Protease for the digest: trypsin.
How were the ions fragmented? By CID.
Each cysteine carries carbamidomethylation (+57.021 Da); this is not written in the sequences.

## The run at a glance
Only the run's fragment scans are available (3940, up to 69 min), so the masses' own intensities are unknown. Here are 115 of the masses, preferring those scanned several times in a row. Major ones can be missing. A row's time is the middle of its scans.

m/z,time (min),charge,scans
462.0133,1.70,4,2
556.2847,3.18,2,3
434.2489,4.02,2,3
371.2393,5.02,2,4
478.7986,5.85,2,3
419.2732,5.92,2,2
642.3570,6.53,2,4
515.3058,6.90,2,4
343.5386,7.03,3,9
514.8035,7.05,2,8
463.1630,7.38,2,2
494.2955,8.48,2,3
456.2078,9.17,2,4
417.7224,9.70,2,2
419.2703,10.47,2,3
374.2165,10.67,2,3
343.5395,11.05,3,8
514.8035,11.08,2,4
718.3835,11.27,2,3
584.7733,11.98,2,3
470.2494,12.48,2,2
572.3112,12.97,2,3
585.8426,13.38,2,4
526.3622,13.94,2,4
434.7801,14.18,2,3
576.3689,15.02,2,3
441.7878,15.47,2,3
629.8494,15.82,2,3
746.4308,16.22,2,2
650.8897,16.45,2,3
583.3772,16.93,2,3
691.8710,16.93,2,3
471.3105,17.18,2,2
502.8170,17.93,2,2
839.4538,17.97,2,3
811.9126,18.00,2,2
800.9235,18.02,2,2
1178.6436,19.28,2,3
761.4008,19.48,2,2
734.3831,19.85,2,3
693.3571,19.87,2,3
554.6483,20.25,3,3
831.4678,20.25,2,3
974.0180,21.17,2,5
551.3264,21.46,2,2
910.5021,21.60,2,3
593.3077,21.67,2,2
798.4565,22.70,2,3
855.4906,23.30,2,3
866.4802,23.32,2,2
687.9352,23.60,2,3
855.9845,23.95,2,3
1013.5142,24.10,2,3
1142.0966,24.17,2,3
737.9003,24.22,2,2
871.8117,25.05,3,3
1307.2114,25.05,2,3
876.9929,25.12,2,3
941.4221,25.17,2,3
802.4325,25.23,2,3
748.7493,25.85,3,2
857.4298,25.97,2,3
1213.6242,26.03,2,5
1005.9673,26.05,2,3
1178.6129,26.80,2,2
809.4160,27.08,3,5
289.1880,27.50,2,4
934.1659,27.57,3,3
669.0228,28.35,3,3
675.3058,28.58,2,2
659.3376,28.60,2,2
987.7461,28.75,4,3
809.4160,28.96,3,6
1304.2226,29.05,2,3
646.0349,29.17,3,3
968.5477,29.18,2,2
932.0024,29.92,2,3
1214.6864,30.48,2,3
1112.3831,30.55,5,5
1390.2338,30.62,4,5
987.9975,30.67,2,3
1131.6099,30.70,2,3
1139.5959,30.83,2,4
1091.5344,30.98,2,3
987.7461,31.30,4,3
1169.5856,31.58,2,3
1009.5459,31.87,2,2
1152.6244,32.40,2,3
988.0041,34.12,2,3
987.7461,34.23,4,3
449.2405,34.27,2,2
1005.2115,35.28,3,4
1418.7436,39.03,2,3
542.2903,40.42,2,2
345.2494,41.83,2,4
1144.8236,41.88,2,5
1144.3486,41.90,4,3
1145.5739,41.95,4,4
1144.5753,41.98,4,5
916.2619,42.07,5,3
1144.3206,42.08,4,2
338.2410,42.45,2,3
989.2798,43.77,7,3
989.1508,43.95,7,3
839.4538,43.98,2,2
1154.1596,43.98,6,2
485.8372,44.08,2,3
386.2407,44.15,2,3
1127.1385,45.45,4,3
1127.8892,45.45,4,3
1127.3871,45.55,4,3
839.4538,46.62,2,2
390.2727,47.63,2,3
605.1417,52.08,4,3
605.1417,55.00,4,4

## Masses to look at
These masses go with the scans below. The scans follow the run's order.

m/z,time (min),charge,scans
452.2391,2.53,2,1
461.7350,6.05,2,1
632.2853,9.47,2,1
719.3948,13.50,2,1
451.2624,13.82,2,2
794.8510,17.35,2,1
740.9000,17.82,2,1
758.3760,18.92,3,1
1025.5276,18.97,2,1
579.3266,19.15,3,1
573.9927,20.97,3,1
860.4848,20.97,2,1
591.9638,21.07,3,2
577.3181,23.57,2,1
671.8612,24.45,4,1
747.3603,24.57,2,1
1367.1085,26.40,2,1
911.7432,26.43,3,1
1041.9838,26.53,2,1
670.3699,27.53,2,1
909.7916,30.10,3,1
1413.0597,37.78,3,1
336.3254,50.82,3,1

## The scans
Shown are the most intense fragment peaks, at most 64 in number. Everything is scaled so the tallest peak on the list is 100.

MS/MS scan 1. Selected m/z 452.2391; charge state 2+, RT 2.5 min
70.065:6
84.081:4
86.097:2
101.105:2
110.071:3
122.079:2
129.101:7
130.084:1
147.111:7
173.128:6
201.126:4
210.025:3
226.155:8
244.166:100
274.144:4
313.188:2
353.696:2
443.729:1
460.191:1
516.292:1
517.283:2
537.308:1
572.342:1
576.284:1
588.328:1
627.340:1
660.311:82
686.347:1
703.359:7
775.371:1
Assigned peaks: [(147.111, "y1 +K"), (244.166, "y2 +P"), (703.359, "y6"), (201.126, "b2 +SI"), (660.311, "b6"), (129.101, "y1-H2O"), (130.084, "y1-NH3"), (226.155, "y2-H2O"), (173.128, "a2"), (443.729, "p-NH3 2+"), (70.065, "P immonium"), (84.081, "K-NH3 immonium"), (86.097, "L/I immonium")]
Sequences that fit:
* SIGMRDPK (85%)

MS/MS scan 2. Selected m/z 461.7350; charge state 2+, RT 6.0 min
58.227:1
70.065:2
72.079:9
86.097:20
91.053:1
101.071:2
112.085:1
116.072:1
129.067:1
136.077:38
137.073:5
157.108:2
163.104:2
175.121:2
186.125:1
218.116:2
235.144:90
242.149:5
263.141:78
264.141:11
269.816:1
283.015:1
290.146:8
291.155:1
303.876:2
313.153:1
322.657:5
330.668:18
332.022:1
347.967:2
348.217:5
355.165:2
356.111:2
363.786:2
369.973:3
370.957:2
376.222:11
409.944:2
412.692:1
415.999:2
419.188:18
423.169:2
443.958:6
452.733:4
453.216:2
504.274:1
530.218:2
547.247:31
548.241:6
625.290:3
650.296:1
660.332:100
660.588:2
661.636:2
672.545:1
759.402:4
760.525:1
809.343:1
Assigned peaks: [(175.121, "y1 +R"), (290.146, "y2 +D"), (419.188, "y3 +E"), (547.247, "y4 +Q"), (660.332, "y5 +I"), (330.668, "y5 2+"), (759.402, "y6 +V"), (263.141, "b2 +YV"), (376.222, "b3 +I"), (504.274, "b4 +Q"), (157.108, "y1-H2O"), (530.218, "y4-NH3"), (235.144, "a2"), (452.733, "p-H2O 2+"), (453.216, "p-NH3 2+"), (242.149, "internal IQ"), (72.079, "V immonium"), (86.097, "L/I immonium"), (101.071, "Q immonium"), (136.077, "Y immonium")]
Sequences that fit:
* YVIQEDR (99%)

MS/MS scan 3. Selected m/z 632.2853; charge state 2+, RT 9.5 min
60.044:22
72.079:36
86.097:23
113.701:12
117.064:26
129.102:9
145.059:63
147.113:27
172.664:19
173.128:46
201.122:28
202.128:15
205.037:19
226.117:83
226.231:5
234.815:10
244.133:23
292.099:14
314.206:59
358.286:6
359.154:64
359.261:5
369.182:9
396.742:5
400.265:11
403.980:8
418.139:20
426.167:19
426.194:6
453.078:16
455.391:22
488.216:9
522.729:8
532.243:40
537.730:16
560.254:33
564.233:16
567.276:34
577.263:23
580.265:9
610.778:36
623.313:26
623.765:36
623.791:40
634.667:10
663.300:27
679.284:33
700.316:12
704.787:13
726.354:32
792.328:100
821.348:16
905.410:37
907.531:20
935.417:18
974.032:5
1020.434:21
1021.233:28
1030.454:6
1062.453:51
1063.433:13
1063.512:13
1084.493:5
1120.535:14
Assigned peaks: [(147.113, "y1 +K"), (564.233, "y4 +CQE"), (792.328, "y6 +NN"), (905.410, "y7 +L"), (1020.434, "y8 +D"), (560.254, "y9 2+ +V"), (145.059, "b1 +(carb)-T"), (244.133, "b2 +V"), (359.154, "b3 +D"), (700.316, "b6 +LNN"), (129.102, "y1-H2O"), (226.117, "b2-H2O"), (117.064, "a1"), (623.765, "p-NH3 2+"), (418.139, "internal CQE"), (72.079, "V immonium"), (86.097, "L/I immonium")]
Sequences that fit:
* (carb)-TVDLNNCQEK (90%)

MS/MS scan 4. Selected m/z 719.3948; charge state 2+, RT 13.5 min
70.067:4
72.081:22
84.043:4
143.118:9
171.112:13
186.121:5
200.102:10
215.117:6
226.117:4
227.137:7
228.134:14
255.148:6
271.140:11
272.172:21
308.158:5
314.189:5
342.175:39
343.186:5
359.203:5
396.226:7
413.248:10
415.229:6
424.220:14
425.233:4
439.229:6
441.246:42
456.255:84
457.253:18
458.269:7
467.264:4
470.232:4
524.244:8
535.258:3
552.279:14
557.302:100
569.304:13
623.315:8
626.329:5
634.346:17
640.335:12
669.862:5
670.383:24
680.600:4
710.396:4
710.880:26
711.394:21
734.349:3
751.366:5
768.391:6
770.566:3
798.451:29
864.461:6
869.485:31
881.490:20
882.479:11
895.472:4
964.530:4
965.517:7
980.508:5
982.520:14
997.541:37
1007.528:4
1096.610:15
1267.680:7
Assigned peaks: [(272.172, "y2 +PR"), (359.203, "y3 +S"), (456.255, "y4 +P"), (557.302, "y5 +T"), (670.383, "y6 +I"), (798.451, "y7 +Q"), (869.485, "y8 +A"), (997.541, "y9 +Q"), (1096.610, "y10 +V"), (1267.680, "y12 +GN"), (634.346, "y12 2+"), (669.862, "y13 2+ +A"), (171.112, "b2 +VA"), (228.134, "b3 +G"), (342.175, "b4 +N"), (441.246, "b5 +V"), (569.304, "b6 +Q"), (640.335, "b7 +A"), (768.391, "b8 +Q"), (881.490, "b9 +I"), (982.520, "b10 +T"), (255.148, "y2-NH3"), (439.229, "y4-NH3"), (980.508, "y9-NH3"), (424.220, "b5-NH3"), (552.279, "b6-NH3"), (623.315, "b7-NH3"), (751.366, "b8-NH3"), (864.461, "b9-NH3"), (964.530, "b10-H2O"), (965.517, "b10-NH3"), (143.118, "a2"), (413.248, "a5"), (710.396, "p-H2O 2+"), (710.880, "p-NH3 2+"), (200.102, "internal QA"), (271.140, "internal GNV"), (70.067, "P immonium"), (72.081, "V immonium"), (84.043, "Q-NH3 immonium")]
Sequences that fit:
* VAGNVQAQITPSPR (99%)

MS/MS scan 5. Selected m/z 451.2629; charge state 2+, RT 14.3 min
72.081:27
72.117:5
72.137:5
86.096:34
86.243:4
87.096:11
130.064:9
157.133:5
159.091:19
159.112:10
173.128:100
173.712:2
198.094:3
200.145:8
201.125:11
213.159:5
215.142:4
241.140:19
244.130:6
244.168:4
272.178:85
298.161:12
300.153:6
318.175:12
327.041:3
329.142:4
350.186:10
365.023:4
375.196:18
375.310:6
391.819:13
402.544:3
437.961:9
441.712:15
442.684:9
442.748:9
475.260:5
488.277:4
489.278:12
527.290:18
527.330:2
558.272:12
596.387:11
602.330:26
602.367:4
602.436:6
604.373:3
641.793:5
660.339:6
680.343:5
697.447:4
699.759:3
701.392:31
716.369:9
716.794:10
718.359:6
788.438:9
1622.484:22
Assigned peaks: [(318.175, "y3 +GNK"), (375.196, "y4 +G"), (488.277, "y5 +L"), (602.330, "y6 +N"), (701.392, "y7 +V"), (201.125, "b2 +SL"), (244.130, "y2-NH3"), (173.128, "a2"), (442.748, "p-NH3 2+"), (72.081, "V immonium"), (86.096, "L/I immonium")]
Sequences that fit:
* SLVNLGGNK (90%)

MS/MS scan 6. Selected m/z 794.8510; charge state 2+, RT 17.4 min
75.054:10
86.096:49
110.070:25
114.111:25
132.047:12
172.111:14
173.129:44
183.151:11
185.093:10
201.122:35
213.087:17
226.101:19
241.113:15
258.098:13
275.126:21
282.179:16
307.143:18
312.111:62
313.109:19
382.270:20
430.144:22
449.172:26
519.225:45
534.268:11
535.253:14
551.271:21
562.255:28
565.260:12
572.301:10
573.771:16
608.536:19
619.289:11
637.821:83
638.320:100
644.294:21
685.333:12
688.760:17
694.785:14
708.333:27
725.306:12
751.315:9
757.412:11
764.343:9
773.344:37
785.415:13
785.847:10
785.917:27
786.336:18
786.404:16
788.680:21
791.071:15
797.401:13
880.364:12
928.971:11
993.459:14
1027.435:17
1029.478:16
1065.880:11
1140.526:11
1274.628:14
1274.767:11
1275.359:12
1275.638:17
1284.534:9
Assigned peaks: no ion series assigned
Sequences that fit: none found

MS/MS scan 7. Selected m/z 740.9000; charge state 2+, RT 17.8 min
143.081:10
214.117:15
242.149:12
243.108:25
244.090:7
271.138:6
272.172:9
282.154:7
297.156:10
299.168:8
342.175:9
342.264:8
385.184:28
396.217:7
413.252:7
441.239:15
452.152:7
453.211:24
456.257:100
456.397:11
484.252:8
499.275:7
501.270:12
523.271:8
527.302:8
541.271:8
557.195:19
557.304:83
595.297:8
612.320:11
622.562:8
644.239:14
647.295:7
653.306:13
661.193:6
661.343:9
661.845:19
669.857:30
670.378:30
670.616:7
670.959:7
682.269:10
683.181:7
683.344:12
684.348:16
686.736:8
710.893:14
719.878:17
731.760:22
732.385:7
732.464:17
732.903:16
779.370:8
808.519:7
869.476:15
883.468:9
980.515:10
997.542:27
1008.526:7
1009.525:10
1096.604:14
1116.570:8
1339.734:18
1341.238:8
Compared with scan 4, the neutral mass is about 43.01 Da heavier. Recurring here: that scan's y2, y4, y5, y6, y8, y9, y10 and y13 2+. Shifted by that mass: scan 4's b2 to 214.117, b3 to 271.138, b4 to 385.184, b5 to 484.252, b6 to 612.320.
Assigned peaks: [(272.172, "y2 +PR"), (456.257, "y4 +PS"), (557.304, "y5 +T"), (670.378, "y6 +I"), (869.476, "y8 +AQ"), (997.542, "y9 +Q"), (499.275, "y9 2+"), (1096.604, "y10 +V"), (669.857, "y13 2+ +AGN"), (143.081, "b1 +(carb)-V"), (214.117, "b2 +A"), (271.138, "b3 +G"), (385.184, "b4 +N"), (484.252, "b5 +V"), (612.320, "b6 +Q"), (683.344, "b7 +A"), (342.175, "y3-NH3"), (980.515, "y9-NH3"), (661.343, "y13-NH3 2+"), (1008.526, "b10-NH3"), (732.385, "p-NH3 2+"), (242.149, "internal QI"), (243.108, "internal AGN"), (299.168, "internal VQA")]
Sequences that fit:
* (carb)-VAGNVQAQITPSPR (90%)

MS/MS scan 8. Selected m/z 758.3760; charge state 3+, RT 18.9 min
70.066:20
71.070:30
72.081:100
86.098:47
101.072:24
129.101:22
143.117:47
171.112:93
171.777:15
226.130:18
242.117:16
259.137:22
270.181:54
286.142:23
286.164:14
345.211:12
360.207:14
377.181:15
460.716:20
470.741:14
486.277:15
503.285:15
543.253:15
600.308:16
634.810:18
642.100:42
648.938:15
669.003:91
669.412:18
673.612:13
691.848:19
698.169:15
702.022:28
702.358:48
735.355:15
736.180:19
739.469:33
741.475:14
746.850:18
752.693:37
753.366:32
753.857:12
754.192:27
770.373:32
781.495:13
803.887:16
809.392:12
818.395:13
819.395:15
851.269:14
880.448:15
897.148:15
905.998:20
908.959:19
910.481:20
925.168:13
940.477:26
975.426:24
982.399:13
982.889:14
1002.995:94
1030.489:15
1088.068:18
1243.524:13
Assigned peaks: no ion series assigned
Sequences that fit: no peptide assigned

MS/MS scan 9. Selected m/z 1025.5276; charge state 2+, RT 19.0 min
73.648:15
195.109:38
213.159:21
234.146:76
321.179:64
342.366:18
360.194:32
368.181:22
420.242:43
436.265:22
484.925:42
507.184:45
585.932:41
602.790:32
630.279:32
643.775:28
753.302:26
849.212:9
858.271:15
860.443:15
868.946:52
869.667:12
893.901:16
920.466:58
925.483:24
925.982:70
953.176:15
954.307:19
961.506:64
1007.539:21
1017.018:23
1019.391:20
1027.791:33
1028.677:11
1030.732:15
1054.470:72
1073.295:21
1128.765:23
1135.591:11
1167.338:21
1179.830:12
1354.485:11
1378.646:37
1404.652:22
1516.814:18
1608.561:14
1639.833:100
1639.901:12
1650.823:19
Assigned peaks: [(234.146, "y2 +SK"), (321.179, "y3 +S"), (420.242, "y4 +V"), (1639.833, "y14"), (868.946, "y15 2+ +P"), (925.483, "y16 2+ +I"), (1404.652, "b12"), (860.443, "y15-NH3 2+"), (1017.018, "p-NH3 2+")]
Sequences that fit:
* AEIPPCKEETNLIIVSSK with a sodium ion in place of a proton (+21.982 Da) (unlocalised) (40%)

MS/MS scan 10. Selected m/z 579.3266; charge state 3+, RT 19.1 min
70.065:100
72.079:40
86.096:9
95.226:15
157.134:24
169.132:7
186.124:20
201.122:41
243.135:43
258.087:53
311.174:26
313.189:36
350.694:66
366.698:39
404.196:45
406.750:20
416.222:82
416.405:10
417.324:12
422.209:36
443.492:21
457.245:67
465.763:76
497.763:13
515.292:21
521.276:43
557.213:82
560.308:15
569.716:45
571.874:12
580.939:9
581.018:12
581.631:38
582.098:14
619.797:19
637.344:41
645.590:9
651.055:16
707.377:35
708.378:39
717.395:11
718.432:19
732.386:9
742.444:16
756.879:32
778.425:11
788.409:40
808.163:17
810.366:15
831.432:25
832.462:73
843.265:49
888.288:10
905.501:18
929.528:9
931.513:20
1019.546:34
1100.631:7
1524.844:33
Assigned peaks: [(707.377, "y6"), (905.501, "y8 +VV"), (1019.546, "y9 +N"), (422.209, "b4"), (521.276, "b5 +V"), (717.395, "b7 +PV"), (831.432, "b8 +N"), (416.222, "b8 2+"), (465.763, "b9 2+ +V"), (515.292, "b10 2+ +V"), (788.409, "y7-H2O"), (404.196, "b4-H2O"), (350.694, "b7-NH3 2+"), (457.245, "b9-NH3 2+"), (186.124, "a2"), (70.065, "P immonium"), (72.079, "V immonium"), (86.096, "L/I immonium")]
Sequences that fit:
* VNAHVPVNVVATIQM(ox)K (90%)

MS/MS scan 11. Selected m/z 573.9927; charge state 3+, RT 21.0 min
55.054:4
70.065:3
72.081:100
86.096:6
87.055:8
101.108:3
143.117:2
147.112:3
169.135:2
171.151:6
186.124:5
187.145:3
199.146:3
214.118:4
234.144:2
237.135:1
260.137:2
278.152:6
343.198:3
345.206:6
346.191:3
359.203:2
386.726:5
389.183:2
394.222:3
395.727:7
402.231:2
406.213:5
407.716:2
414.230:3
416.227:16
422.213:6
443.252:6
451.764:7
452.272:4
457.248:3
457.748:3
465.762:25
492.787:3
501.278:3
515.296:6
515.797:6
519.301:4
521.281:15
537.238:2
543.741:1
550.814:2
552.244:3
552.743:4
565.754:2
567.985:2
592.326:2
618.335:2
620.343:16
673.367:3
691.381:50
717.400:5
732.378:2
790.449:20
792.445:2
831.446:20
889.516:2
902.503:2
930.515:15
Against scan 10, this peptide measures about 16.00 Da lighter. The peaks in common include that scan's b4, b5, b7, b8, b8 2+, b9 2+ and b10 2+. Shifted by that mass: scan 10's y6 to 691.381, y8 to 889.516.
Assigned peaks: [(147.112, "y1 +K"), (278.152, "y2 +M"), (406.213, "y3 +Q"), (519.301, "y4 +I"), (620.343, "y5 +T"), (691.381, "y6 +A"), (346.191, "y6 2+"), (790.449, "y7 +V"), (395.727, "y7 2+"), (889.516, "y8 +V"), (214.118, "b2 +VN"), (422.213, "b4 +AH"), (521.281, "b5 +V"), (618.335, "b6 +P"), (717.400, "b7 +V"), (359.203, "b7 2+"), (831.446, "b8 +N"), (416.227, "b8 2+"), (930.515, "b9 +V"), (465.762, "b9 2+"), (515.296, "b10 2+ +V"), (550.814, "b11 2+ +A"), (389.183, "y3-NH3"), (673.367, "y6-H2O"), (386.726, "y7-H2O 2+"), (407.716, "b8-NH3 2+"), (457.248, "b9-NH3 2+"), (592.326, "b12-H2O 2+"), (186.124, "a2"), (394.222, "a4"), (567.985, "p-H2O 3+"), (237.135, "internal HV"), (343.198, "internal TIQ"), (70.065, "P immonium"), (72.081, "V immonium"), (86.096, "L/I immonium"), (87.055, "N immonium"), (101.108, "K immonium"), (515.797, "b10 2+ isotope")]
Sequences that fit:
* VNAHVPVNVVATIQMK (99%)

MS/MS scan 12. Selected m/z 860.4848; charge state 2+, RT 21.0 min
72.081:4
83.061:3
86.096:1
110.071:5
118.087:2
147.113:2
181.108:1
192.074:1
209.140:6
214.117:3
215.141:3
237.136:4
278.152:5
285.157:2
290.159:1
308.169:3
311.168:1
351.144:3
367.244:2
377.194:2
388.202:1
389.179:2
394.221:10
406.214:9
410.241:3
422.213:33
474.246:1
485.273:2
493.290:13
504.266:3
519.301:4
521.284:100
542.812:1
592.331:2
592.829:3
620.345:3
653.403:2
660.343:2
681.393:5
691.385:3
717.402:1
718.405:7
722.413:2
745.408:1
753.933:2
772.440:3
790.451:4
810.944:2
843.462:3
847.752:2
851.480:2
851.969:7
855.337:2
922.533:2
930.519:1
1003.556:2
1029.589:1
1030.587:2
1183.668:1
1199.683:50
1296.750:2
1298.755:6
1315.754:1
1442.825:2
The same neutral mass as scan 11, at another charge and at about the same time. Shared peaks include scan 11's b9, y1, y2, y3, y4, y5, y6 and y7.
Assigned peaks: [(147.113, "y1 +K"), (278.152, "y2 +M"), (406.214, "y3 +Q"), (519.301, "y4 +I"), (620.345, "y5 +T"), (691.385, "y6 +A"), (790.451, "y7 +V"), (1003.556, "y9 +NV"), (1199.683, "y11 +PV"), (1298.755, "y12 +V"), (718.405, "y13 2+ +H"), (753.933, "y14 2+ +A"), (810.944, "y15 2+ +N"), (214.117, "b2 +VN"), (285.157, "b3 +A"), (422.213, "b4 +H"), (521.284, "b5 +V"), (717.402, "b7 +PV"), (930.519, "b9 +NV"), (1029.589, "b10 +V"), (1442.825, "b14"), (388.202, "y3-H2O"), (389.179, "y3-NH3"), (772.440, "y7-H2O"), (542.812, "y10-H2O 2+"), (745.408, "y14-NH3 2+"), (504.266, "b5-NH3"), (1183.668, "b12-H2O"), (592.331, "b12-H2O 2+"), (592.829, "b12-NH3 2+"), (1296.750, "b13-H2O"), (394.221, "a4"), (493.290, "a5"), (851.480, "p-H2O 2+"), (851.969, "p-NH3 2+"), (209.140, "internal HV-CO"), (215.141, "internal TI"), (237.136, "internal HV"), (410.241, "internal VPVN"), (72.081, "V immonium"), (86.096, "L/I immonium"), (110.071, "H immonium")]
Sequences that fit:
* VNAHVPVNVVATIQMK (99%)

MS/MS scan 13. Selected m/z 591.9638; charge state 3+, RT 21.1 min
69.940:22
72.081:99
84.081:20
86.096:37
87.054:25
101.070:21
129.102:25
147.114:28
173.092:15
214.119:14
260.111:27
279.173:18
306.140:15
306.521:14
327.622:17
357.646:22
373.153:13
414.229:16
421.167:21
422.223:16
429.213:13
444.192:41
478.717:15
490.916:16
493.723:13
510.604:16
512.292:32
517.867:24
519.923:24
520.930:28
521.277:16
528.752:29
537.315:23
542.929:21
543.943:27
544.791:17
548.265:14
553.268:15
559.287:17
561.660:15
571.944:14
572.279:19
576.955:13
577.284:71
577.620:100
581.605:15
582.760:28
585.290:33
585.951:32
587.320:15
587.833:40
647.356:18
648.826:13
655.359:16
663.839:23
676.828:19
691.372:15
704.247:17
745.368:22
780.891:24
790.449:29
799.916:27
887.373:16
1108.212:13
Assigned peaks: [(147.114, "y1 +K"), (691.372, "y6"), (790.449, "y7 +V"), (129.102, "y1-H2O"), (585.951, "p-NH3 3+"), (72.081, "V immonium"), (84.081, "K-NH3 immonium"), (86.096, "L/I immonium"), (87.054, "N immonium")]
Sequences that fit:
* TPGPCAYHVVNPGIYK with an M+1 precursor (50%)

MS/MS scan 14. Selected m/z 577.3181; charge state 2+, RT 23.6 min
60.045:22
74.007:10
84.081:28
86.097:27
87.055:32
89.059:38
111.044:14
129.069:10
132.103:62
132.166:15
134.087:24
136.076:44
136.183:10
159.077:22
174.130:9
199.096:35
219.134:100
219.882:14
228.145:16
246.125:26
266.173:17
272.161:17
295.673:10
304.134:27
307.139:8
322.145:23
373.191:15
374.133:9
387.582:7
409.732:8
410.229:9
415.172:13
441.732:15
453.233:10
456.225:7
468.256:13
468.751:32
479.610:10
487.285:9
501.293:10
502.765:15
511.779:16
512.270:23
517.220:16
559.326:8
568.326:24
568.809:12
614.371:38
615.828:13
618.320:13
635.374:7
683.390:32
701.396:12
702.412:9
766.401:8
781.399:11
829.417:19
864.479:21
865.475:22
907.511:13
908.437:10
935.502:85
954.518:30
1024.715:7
Assigned peaks: [(132.103, "y1 +L"), (219.134, "y2 +S"), (453.233, "y4 +YA"), (501.293, "b4"), (614.371, "b5 +L"), (701.396, "b6 +S"), (864.479, "b7 +Y"), (935.502, "b8 +A"), (468.256, "b8 2+"), (511.779, "b9 2+ +S"), (272.161, "y3-H2O"), (908.437, "y8-H2O"), (683.390, "b6-H2O"), (502.765, "b9-H2O 2+"), (907.511, "a8"), (568.809, "p-NH3 2+"), (159.077, "internal AS"), (373.191, "internal VCL"), (60.045, "S immonium"), (84.081, "K-NH3 immonium"), (86.097, "L/I immonium"), (136.076, "Y immonium"), (865.475, "b7 isotope")]
Sequences that fit:
* KVCLLSYASL (99%)

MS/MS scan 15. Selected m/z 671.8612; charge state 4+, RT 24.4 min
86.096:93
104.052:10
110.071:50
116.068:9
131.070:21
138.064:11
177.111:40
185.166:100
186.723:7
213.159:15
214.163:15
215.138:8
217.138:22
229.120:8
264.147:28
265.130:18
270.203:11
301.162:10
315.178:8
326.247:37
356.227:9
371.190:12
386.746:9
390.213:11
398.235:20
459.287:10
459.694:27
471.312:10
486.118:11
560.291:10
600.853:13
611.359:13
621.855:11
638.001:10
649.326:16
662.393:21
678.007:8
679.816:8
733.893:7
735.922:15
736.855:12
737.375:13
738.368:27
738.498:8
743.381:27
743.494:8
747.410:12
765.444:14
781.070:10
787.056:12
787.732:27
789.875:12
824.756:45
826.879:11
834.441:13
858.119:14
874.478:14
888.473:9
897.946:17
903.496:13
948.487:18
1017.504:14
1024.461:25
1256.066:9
Assigned peaks: no ion series assigned
Sequences that fit: no reliable match

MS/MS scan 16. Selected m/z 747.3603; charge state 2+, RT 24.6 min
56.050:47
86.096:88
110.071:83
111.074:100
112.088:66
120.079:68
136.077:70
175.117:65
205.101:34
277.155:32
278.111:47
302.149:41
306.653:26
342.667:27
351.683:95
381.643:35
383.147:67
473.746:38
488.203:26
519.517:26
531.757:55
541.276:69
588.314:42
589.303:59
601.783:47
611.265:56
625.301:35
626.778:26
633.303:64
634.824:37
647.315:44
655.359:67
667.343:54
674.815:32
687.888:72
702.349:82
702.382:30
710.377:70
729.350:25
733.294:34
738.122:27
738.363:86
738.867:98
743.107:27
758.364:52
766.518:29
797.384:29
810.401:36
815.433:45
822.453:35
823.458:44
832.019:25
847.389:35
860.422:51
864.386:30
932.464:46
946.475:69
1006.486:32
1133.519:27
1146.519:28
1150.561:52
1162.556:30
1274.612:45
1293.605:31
Assigned peaks: [(175.117, "y1 +R"), (589.303, "y4 +EVW"), (847.389, "y6 +EE"), (647.315, "b5"), (1133.519, "b9"), (86.096, "L/I immonium")]
Sequences that fit:
* M(ox)TIWVEEEVWR (25%)

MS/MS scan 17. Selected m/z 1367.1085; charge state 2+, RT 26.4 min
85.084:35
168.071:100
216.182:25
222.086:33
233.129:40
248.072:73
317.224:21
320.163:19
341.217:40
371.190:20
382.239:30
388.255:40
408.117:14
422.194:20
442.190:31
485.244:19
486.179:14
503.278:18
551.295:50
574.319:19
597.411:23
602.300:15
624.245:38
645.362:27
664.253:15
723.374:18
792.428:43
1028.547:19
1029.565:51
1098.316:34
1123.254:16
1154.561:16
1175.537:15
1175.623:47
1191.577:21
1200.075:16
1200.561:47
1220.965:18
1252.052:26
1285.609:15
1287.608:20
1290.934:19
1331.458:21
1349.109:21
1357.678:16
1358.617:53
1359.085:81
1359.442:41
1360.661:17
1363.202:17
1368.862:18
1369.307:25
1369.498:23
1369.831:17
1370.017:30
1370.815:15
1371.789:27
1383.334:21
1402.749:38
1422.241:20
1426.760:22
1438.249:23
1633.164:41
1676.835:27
Assigned peaks: [(317.224, "y3 +LGK"), (388.255, "y4 +A"), (574.319, "y6 +GE"), (645.362, "y7 +A"), (792.428, "y8 +F"), (1028.547, "y10 +HV"), (1175.623, "y11 +F"), (1402.749, "y13 +QV"), (1200.075, "y21 2+"), (248.072, "b2 +CS"), (1331.458, "b11"), (664.253, "b6-H2O"), (1358.617, "p-NH3 2+"), (341.217, "internal LQV"), (371.190, "internal GEAL")]
Sequences that fit:
* CSSPYSCSECLQVFHVFAGEALGK (90%)

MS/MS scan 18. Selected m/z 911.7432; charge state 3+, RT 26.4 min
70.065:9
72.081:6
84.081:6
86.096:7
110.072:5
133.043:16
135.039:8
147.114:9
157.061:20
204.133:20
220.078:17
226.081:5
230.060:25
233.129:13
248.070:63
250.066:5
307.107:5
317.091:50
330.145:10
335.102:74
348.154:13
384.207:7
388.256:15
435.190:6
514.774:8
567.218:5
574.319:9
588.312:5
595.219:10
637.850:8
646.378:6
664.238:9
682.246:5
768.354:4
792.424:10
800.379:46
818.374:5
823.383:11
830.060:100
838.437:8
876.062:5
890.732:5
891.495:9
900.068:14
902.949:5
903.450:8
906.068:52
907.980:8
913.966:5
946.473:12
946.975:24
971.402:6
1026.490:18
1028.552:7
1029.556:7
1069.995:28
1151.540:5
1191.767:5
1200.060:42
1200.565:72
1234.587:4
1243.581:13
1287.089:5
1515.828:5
The same neutral mass as scan 17, in a different charge state and at about the same time. Recurring here: scan 17's b2, y4, y6, y8, y10 and y21 2+.
Assigned peaks: [(147.114, "y1 +K"), (204.133, "y2 +G"), (388.256, "y4 +AL"), (574.319, "y6 +GE"), (792.424, "y8 +FA"), (891.495, "y9 +V"), (1028.552, "y10 +H"), (514.774, "y10 2+"), (588.312, "y11 2+ +F"), (637.850, "y12 2+ +V"), (1515.828, "y14 +LQ"), (838.437, "y15 2+ +C"), (902.949, "y16 2+ +E"), (946.473, "y17 2+ +S"), (1026.490, "y18 2+ +C"), (1069.995, "y19 2+ +S"), (1151.540, "y20 2+ +Y"), (1200.060, "y21 2+ +P"), (800.379, "y21 3+"), (1243.581, "y22 2+ +S"), (1287.089, "y23 2+ +S"), (248.070, "b2 +CS"), (335.102, "b3 +S"), (595.219, "b5 +PY"), (682.246, "b6 +S"), (971.402, "b16 2+"), (1234.587, "y22-H2O 2+"), (230.060, "b2-H2O"), (317.091, "b3-H2O"), (664.238, "b6-H2O"), (133.043, "a1"), (220.078, "a2"), (307.107, "a3"), (906.068, "p-NH3 3+"), (330.145, "internal SPY-H2O"), (348.154, "internal SPY"), (435.190, "internal SSPY"), (70.065, "P immonium"), (72.081, "V immonium"), (84.081, "K-NH3 immonium"), (86.096, "L/I immonium"), (110.072, "H immonium"), (903.450, "y16 2+ isotope"), (946.975, "y17 2+ isotope"), (1029.556, "y10 isotope"), (1200.565, "y21 2+ isotope")]
Sequences that fit:
* CSSPYSCSECLQVFHVFAGEALGK (99%)

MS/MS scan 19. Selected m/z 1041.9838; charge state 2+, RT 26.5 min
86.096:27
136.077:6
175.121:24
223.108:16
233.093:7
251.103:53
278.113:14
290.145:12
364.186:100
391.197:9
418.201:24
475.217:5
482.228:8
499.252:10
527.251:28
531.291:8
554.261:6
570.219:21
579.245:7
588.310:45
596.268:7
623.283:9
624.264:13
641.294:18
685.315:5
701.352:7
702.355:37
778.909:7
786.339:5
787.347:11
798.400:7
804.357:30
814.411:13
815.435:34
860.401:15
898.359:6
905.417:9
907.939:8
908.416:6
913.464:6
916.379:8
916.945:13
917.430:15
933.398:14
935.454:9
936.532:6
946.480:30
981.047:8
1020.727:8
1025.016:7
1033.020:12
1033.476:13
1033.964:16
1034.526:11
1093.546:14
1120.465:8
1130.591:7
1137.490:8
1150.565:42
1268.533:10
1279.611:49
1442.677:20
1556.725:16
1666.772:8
Assigned peaks: no ion series assigned
Sequences that fit: no peptide assigned

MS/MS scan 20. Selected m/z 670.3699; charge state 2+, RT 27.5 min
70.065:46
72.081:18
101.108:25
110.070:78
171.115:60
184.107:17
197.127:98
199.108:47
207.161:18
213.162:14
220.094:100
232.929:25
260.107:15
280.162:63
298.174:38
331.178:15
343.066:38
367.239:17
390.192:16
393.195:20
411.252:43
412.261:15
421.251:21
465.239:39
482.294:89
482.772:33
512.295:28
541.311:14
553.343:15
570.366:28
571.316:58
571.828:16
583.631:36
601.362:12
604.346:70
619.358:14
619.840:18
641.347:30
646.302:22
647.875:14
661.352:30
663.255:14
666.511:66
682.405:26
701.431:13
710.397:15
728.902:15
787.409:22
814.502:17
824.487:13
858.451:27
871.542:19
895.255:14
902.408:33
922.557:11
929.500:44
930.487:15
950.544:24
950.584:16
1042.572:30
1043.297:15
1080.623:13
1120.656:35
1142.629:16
Assigned peaks: [(220.094, "y2 +SN"), (390.192, "y4 +GI"), (787.409, "y7 +FLH"), (858.451, "y8 +A"), (929.500, "y9 +A"), (465.239, "y9 2+"), (1042.572, "y10 +L"), (571.316, "y11 2+ +V"), (619.840, "y12 2+ +P"), (199.108, "b2 +TP"), (298.174, "b3 +V"), (411.252, "b4 +L"), (482.294, "b5 +A"), (553.343, "b6 +A"), (950.544, "b9 +FLH"), (1120.656, "b11 +GI"), (604.346, "b12 2+ +S"), (280.162, "b3-H2O"), (682.405, "b7-H2O"), (171.115, "a2"), (197.127, "internal PV"), (213.162, "internal VL"), (70.065, "P immonium"), (72.081, "V immonium"), (110.070, "H immonium")]
Sequences that fit:
* TPVLAAFLHGISN (99%)

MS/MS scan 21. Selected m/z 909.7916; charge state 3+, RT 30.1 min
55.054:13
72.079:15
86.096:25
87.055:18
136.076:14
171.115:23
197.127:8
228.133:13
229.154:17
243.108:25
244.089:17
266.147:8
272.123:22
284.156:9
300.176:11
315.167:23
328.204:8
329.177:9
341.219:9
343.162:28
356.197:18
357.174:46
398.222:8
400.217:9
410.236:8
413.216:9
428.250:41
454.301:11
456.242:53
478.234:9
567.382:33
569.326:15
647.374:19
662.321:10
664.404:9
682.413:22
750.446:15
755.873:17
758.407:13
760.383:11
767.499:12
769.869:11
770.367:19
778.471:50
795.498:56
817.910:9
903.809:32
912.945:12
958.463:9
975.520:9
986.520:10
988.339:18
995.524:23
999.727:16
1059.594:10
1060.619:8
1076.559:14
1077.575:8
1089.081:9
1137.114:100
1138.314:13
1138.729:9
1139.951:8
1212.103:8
Assigned peaks: no ion series assigned
Sequences that fit: unknown

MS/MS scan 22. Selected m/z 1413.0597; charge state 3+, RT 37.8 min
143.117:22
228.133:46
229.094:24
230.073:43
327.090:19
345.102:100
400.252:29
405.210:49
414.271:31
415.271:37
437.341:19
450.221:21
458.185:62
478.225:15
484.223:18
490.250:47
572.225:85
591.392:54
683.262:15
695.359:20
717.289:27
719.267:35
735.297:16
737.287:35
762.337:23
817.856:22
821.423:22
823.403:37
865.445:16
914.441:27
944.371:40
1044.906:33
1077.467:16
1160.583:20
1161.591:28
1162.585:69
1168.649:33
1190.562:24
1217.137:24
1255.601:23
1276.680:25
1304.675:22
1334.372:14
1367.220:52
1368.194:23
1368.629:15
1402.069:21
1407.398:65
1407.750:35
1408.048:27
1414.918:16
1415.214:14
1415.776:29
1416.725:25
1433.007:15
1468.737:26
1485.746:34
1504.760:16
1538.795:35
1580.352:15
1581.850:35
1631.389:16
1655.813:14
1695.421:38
Assigned peaks: [(1161.591, "y11"), (821.423, "y15 2+"), (914.441, "y17 2+ +AD"), (1160.583, "y21 2+"), (1217.137, "y22 2+ +L"), (1631.389, "y30 2+"), (1695.421, "y31 2+ +Q"), (230.073, "b2 +ND"), (345.102, "b3 +D"), (458.185, "b4 +L"), (572.225, "b5 +N"), (735.297, "b6 +Y"), (1077.467, "b9 +IQT"), (1190.562, "b10 +L"), (1538.795, "b27 2+"), (327.090, "b3-H2O"), (717.289, "b6-H2O"), (1485.746, "b13-H2O"), (1407.398, "p-NH3 3+"), (405.210, "internal YIQ")]
Sequences that fit:
* NDDLNYIQTLLTVSLTLHLLQ(deam)ADEHTLPIAADLMTSSR (70%)
* NDDLNYIQTLLTVSLTLHLLQADEHTLPIAADLMTSSR with an M+1 precursor (5%)
A deamidated peptide is hard to tell from a heavier isotope of the unmodified one.

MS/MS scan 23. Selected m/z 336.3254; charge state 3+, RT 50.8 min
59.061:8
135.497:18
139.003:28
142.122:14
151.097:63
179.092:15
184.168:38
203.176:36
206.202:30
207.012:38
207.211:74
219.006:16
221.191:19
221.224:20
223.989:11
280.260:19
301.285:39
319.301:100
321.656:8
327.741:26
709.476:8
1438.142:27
Assigned peaks: no ion series assigned
Sequences that fit: no confident match

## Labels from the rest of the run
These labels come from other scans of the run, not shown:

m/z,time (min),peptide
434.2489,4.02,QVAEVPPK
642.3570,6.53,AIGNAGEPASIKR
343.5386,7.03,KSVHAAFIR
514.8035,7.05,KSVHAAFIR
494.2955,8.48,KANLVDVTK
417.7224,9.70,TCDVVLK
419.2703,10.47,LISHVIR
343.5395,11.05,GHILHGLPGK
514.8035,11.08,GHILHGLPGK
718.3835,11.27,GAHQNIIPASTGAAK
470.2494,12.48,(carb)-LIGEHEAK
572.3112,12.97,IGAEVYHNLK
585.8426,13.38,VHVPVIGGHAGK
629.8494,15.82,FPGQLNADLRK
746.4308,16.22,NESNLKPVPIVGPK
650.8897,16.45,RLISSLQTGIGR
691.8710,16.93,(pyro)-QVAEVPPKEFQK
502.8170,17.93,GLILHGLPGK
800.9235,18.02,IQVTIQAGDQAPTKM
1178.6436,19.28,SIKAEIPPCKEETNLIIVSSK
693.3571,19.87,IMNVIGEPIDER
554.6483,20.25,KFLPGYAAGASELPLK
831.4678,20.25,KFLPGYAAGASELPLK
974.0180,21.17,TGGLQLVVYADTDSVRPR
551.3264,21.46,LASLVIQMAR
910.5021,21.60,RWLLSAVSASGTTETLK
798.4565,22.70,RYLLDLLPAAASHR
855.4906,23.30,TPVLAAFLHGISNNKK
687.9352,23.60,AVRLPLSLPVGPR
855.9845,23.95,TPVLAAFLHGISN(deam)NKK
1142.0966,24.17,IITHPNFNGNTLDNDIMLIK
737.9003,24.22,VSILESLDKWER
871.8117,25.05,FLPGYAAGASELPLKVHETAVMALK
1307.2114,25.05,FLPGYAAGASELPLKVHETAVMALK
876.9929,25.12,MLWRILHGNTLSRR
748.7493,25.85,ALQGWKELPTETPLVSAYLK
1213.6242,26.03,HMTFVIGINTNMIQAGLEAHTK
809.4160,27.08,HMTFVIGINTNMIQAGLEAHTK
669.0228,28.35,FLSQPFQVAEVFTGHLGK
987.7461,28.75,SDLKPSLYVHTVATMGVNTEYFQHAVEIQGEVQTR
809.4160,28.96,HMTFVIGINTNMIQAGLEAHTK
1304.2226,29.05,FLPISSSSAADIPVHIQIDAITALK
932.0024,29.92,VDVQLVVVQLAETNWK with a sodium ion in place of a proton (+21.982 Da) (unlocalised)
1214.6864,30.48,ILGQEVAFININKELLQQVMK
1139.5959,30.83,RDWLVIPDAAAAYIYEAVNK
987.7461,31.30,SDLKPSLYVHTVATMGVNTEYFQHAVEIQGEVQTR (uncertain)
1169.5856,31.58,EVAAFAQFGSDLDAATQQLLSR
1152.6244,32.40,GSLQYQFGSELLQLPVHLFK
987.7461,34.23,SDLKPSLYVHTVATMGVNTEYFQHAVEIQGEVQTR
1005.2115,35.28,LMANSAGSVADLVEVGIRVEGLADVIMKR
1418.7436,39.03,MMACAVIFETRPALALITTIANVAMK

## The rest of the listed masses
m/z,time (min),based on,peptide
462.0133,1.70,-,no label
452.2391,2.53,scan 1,SIGMRDPK
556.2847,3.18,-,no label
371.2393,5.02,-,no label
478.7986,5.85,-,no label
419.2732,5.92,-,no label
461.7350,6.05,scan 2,YVIQEDR
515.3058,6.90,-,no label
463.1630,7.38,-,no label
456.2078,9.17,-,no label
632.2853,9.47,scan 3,(carb)-TVDLNNCQEK
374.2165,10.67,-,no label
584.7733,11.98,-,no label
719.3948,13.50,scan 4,VAGNVQAQITPSPR
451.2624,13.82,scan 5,SLVNLGGNK
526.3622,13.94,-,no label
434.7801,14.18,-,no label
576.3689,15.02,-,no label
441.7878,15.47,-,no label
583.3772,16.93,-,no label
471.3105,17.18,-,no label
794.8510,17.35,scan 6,no label
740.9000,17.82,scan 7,(carb)-VAGNVQAQITPSPR
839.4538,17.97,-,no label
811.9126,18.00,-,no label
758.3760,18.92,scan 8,no label
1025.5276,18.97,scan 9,AEIPPCKEETNLIIVSSK with a sodium ion in place of a proton (+21.982 Da) (unlocalised) (only a guess)
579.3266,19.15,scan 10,VNAHVPVNVVATIQM(ox)K
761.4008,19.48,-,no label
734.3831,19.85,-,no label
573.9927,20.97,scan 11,VNAHVPVNVVATIQMK
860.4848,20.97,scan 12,VNAHVPVNVVATIQMK
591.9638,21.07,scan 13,TPGPCAYHVVNPGIYK with an M+1 precursor (only a guess)
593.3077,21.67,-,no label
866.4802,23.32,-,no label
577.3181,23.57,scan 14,KVCLLSYASL
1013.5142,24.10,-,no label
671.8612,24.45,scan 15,no label
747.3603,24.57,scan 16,M(ox)TIWVEEEVWR (only a guess)
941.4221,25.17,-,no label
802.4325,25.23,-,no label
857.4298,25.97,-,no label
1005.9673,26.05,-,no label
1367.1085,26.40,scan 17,CSSPYSCSECLQVFHVFAGEALGK
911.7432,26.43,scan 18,CSSPYSCSECLQVFHVFAGEALGK
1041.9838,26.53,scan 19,no label
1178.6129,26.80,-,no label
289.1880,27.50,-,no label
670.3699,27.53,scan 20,TPVLAAFLHGISN
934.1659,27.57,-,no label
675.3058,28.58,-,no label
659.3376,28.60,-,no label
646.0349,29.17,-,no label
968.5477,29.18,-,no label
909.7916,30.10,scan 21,no label
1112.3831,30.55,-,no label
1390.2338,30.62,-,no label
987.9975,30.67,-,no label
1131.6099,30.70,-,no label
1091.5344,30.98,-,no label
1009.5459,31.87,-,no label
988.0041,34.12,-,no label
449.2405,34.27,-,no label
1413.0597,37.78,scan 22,NDDLNYIQTLLTVSLTLHLLQ(deam)ADEHTLPIAADLMTSSR (uncertain)
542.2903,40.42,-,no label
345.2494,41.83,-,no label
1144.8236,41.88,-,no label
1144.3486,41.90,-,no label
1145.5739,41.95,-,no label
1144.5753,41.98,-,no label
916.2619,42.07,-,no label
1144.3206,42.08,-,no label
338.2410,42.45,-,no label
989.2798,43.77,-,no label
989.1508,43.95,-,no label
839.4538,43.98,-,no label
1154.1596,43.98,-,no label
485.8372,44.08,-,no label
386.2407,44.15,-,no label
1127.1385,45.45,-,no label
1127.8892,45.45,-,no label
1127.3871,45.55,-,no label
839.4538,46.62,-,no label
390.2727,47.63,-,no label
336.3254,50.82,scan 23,no label
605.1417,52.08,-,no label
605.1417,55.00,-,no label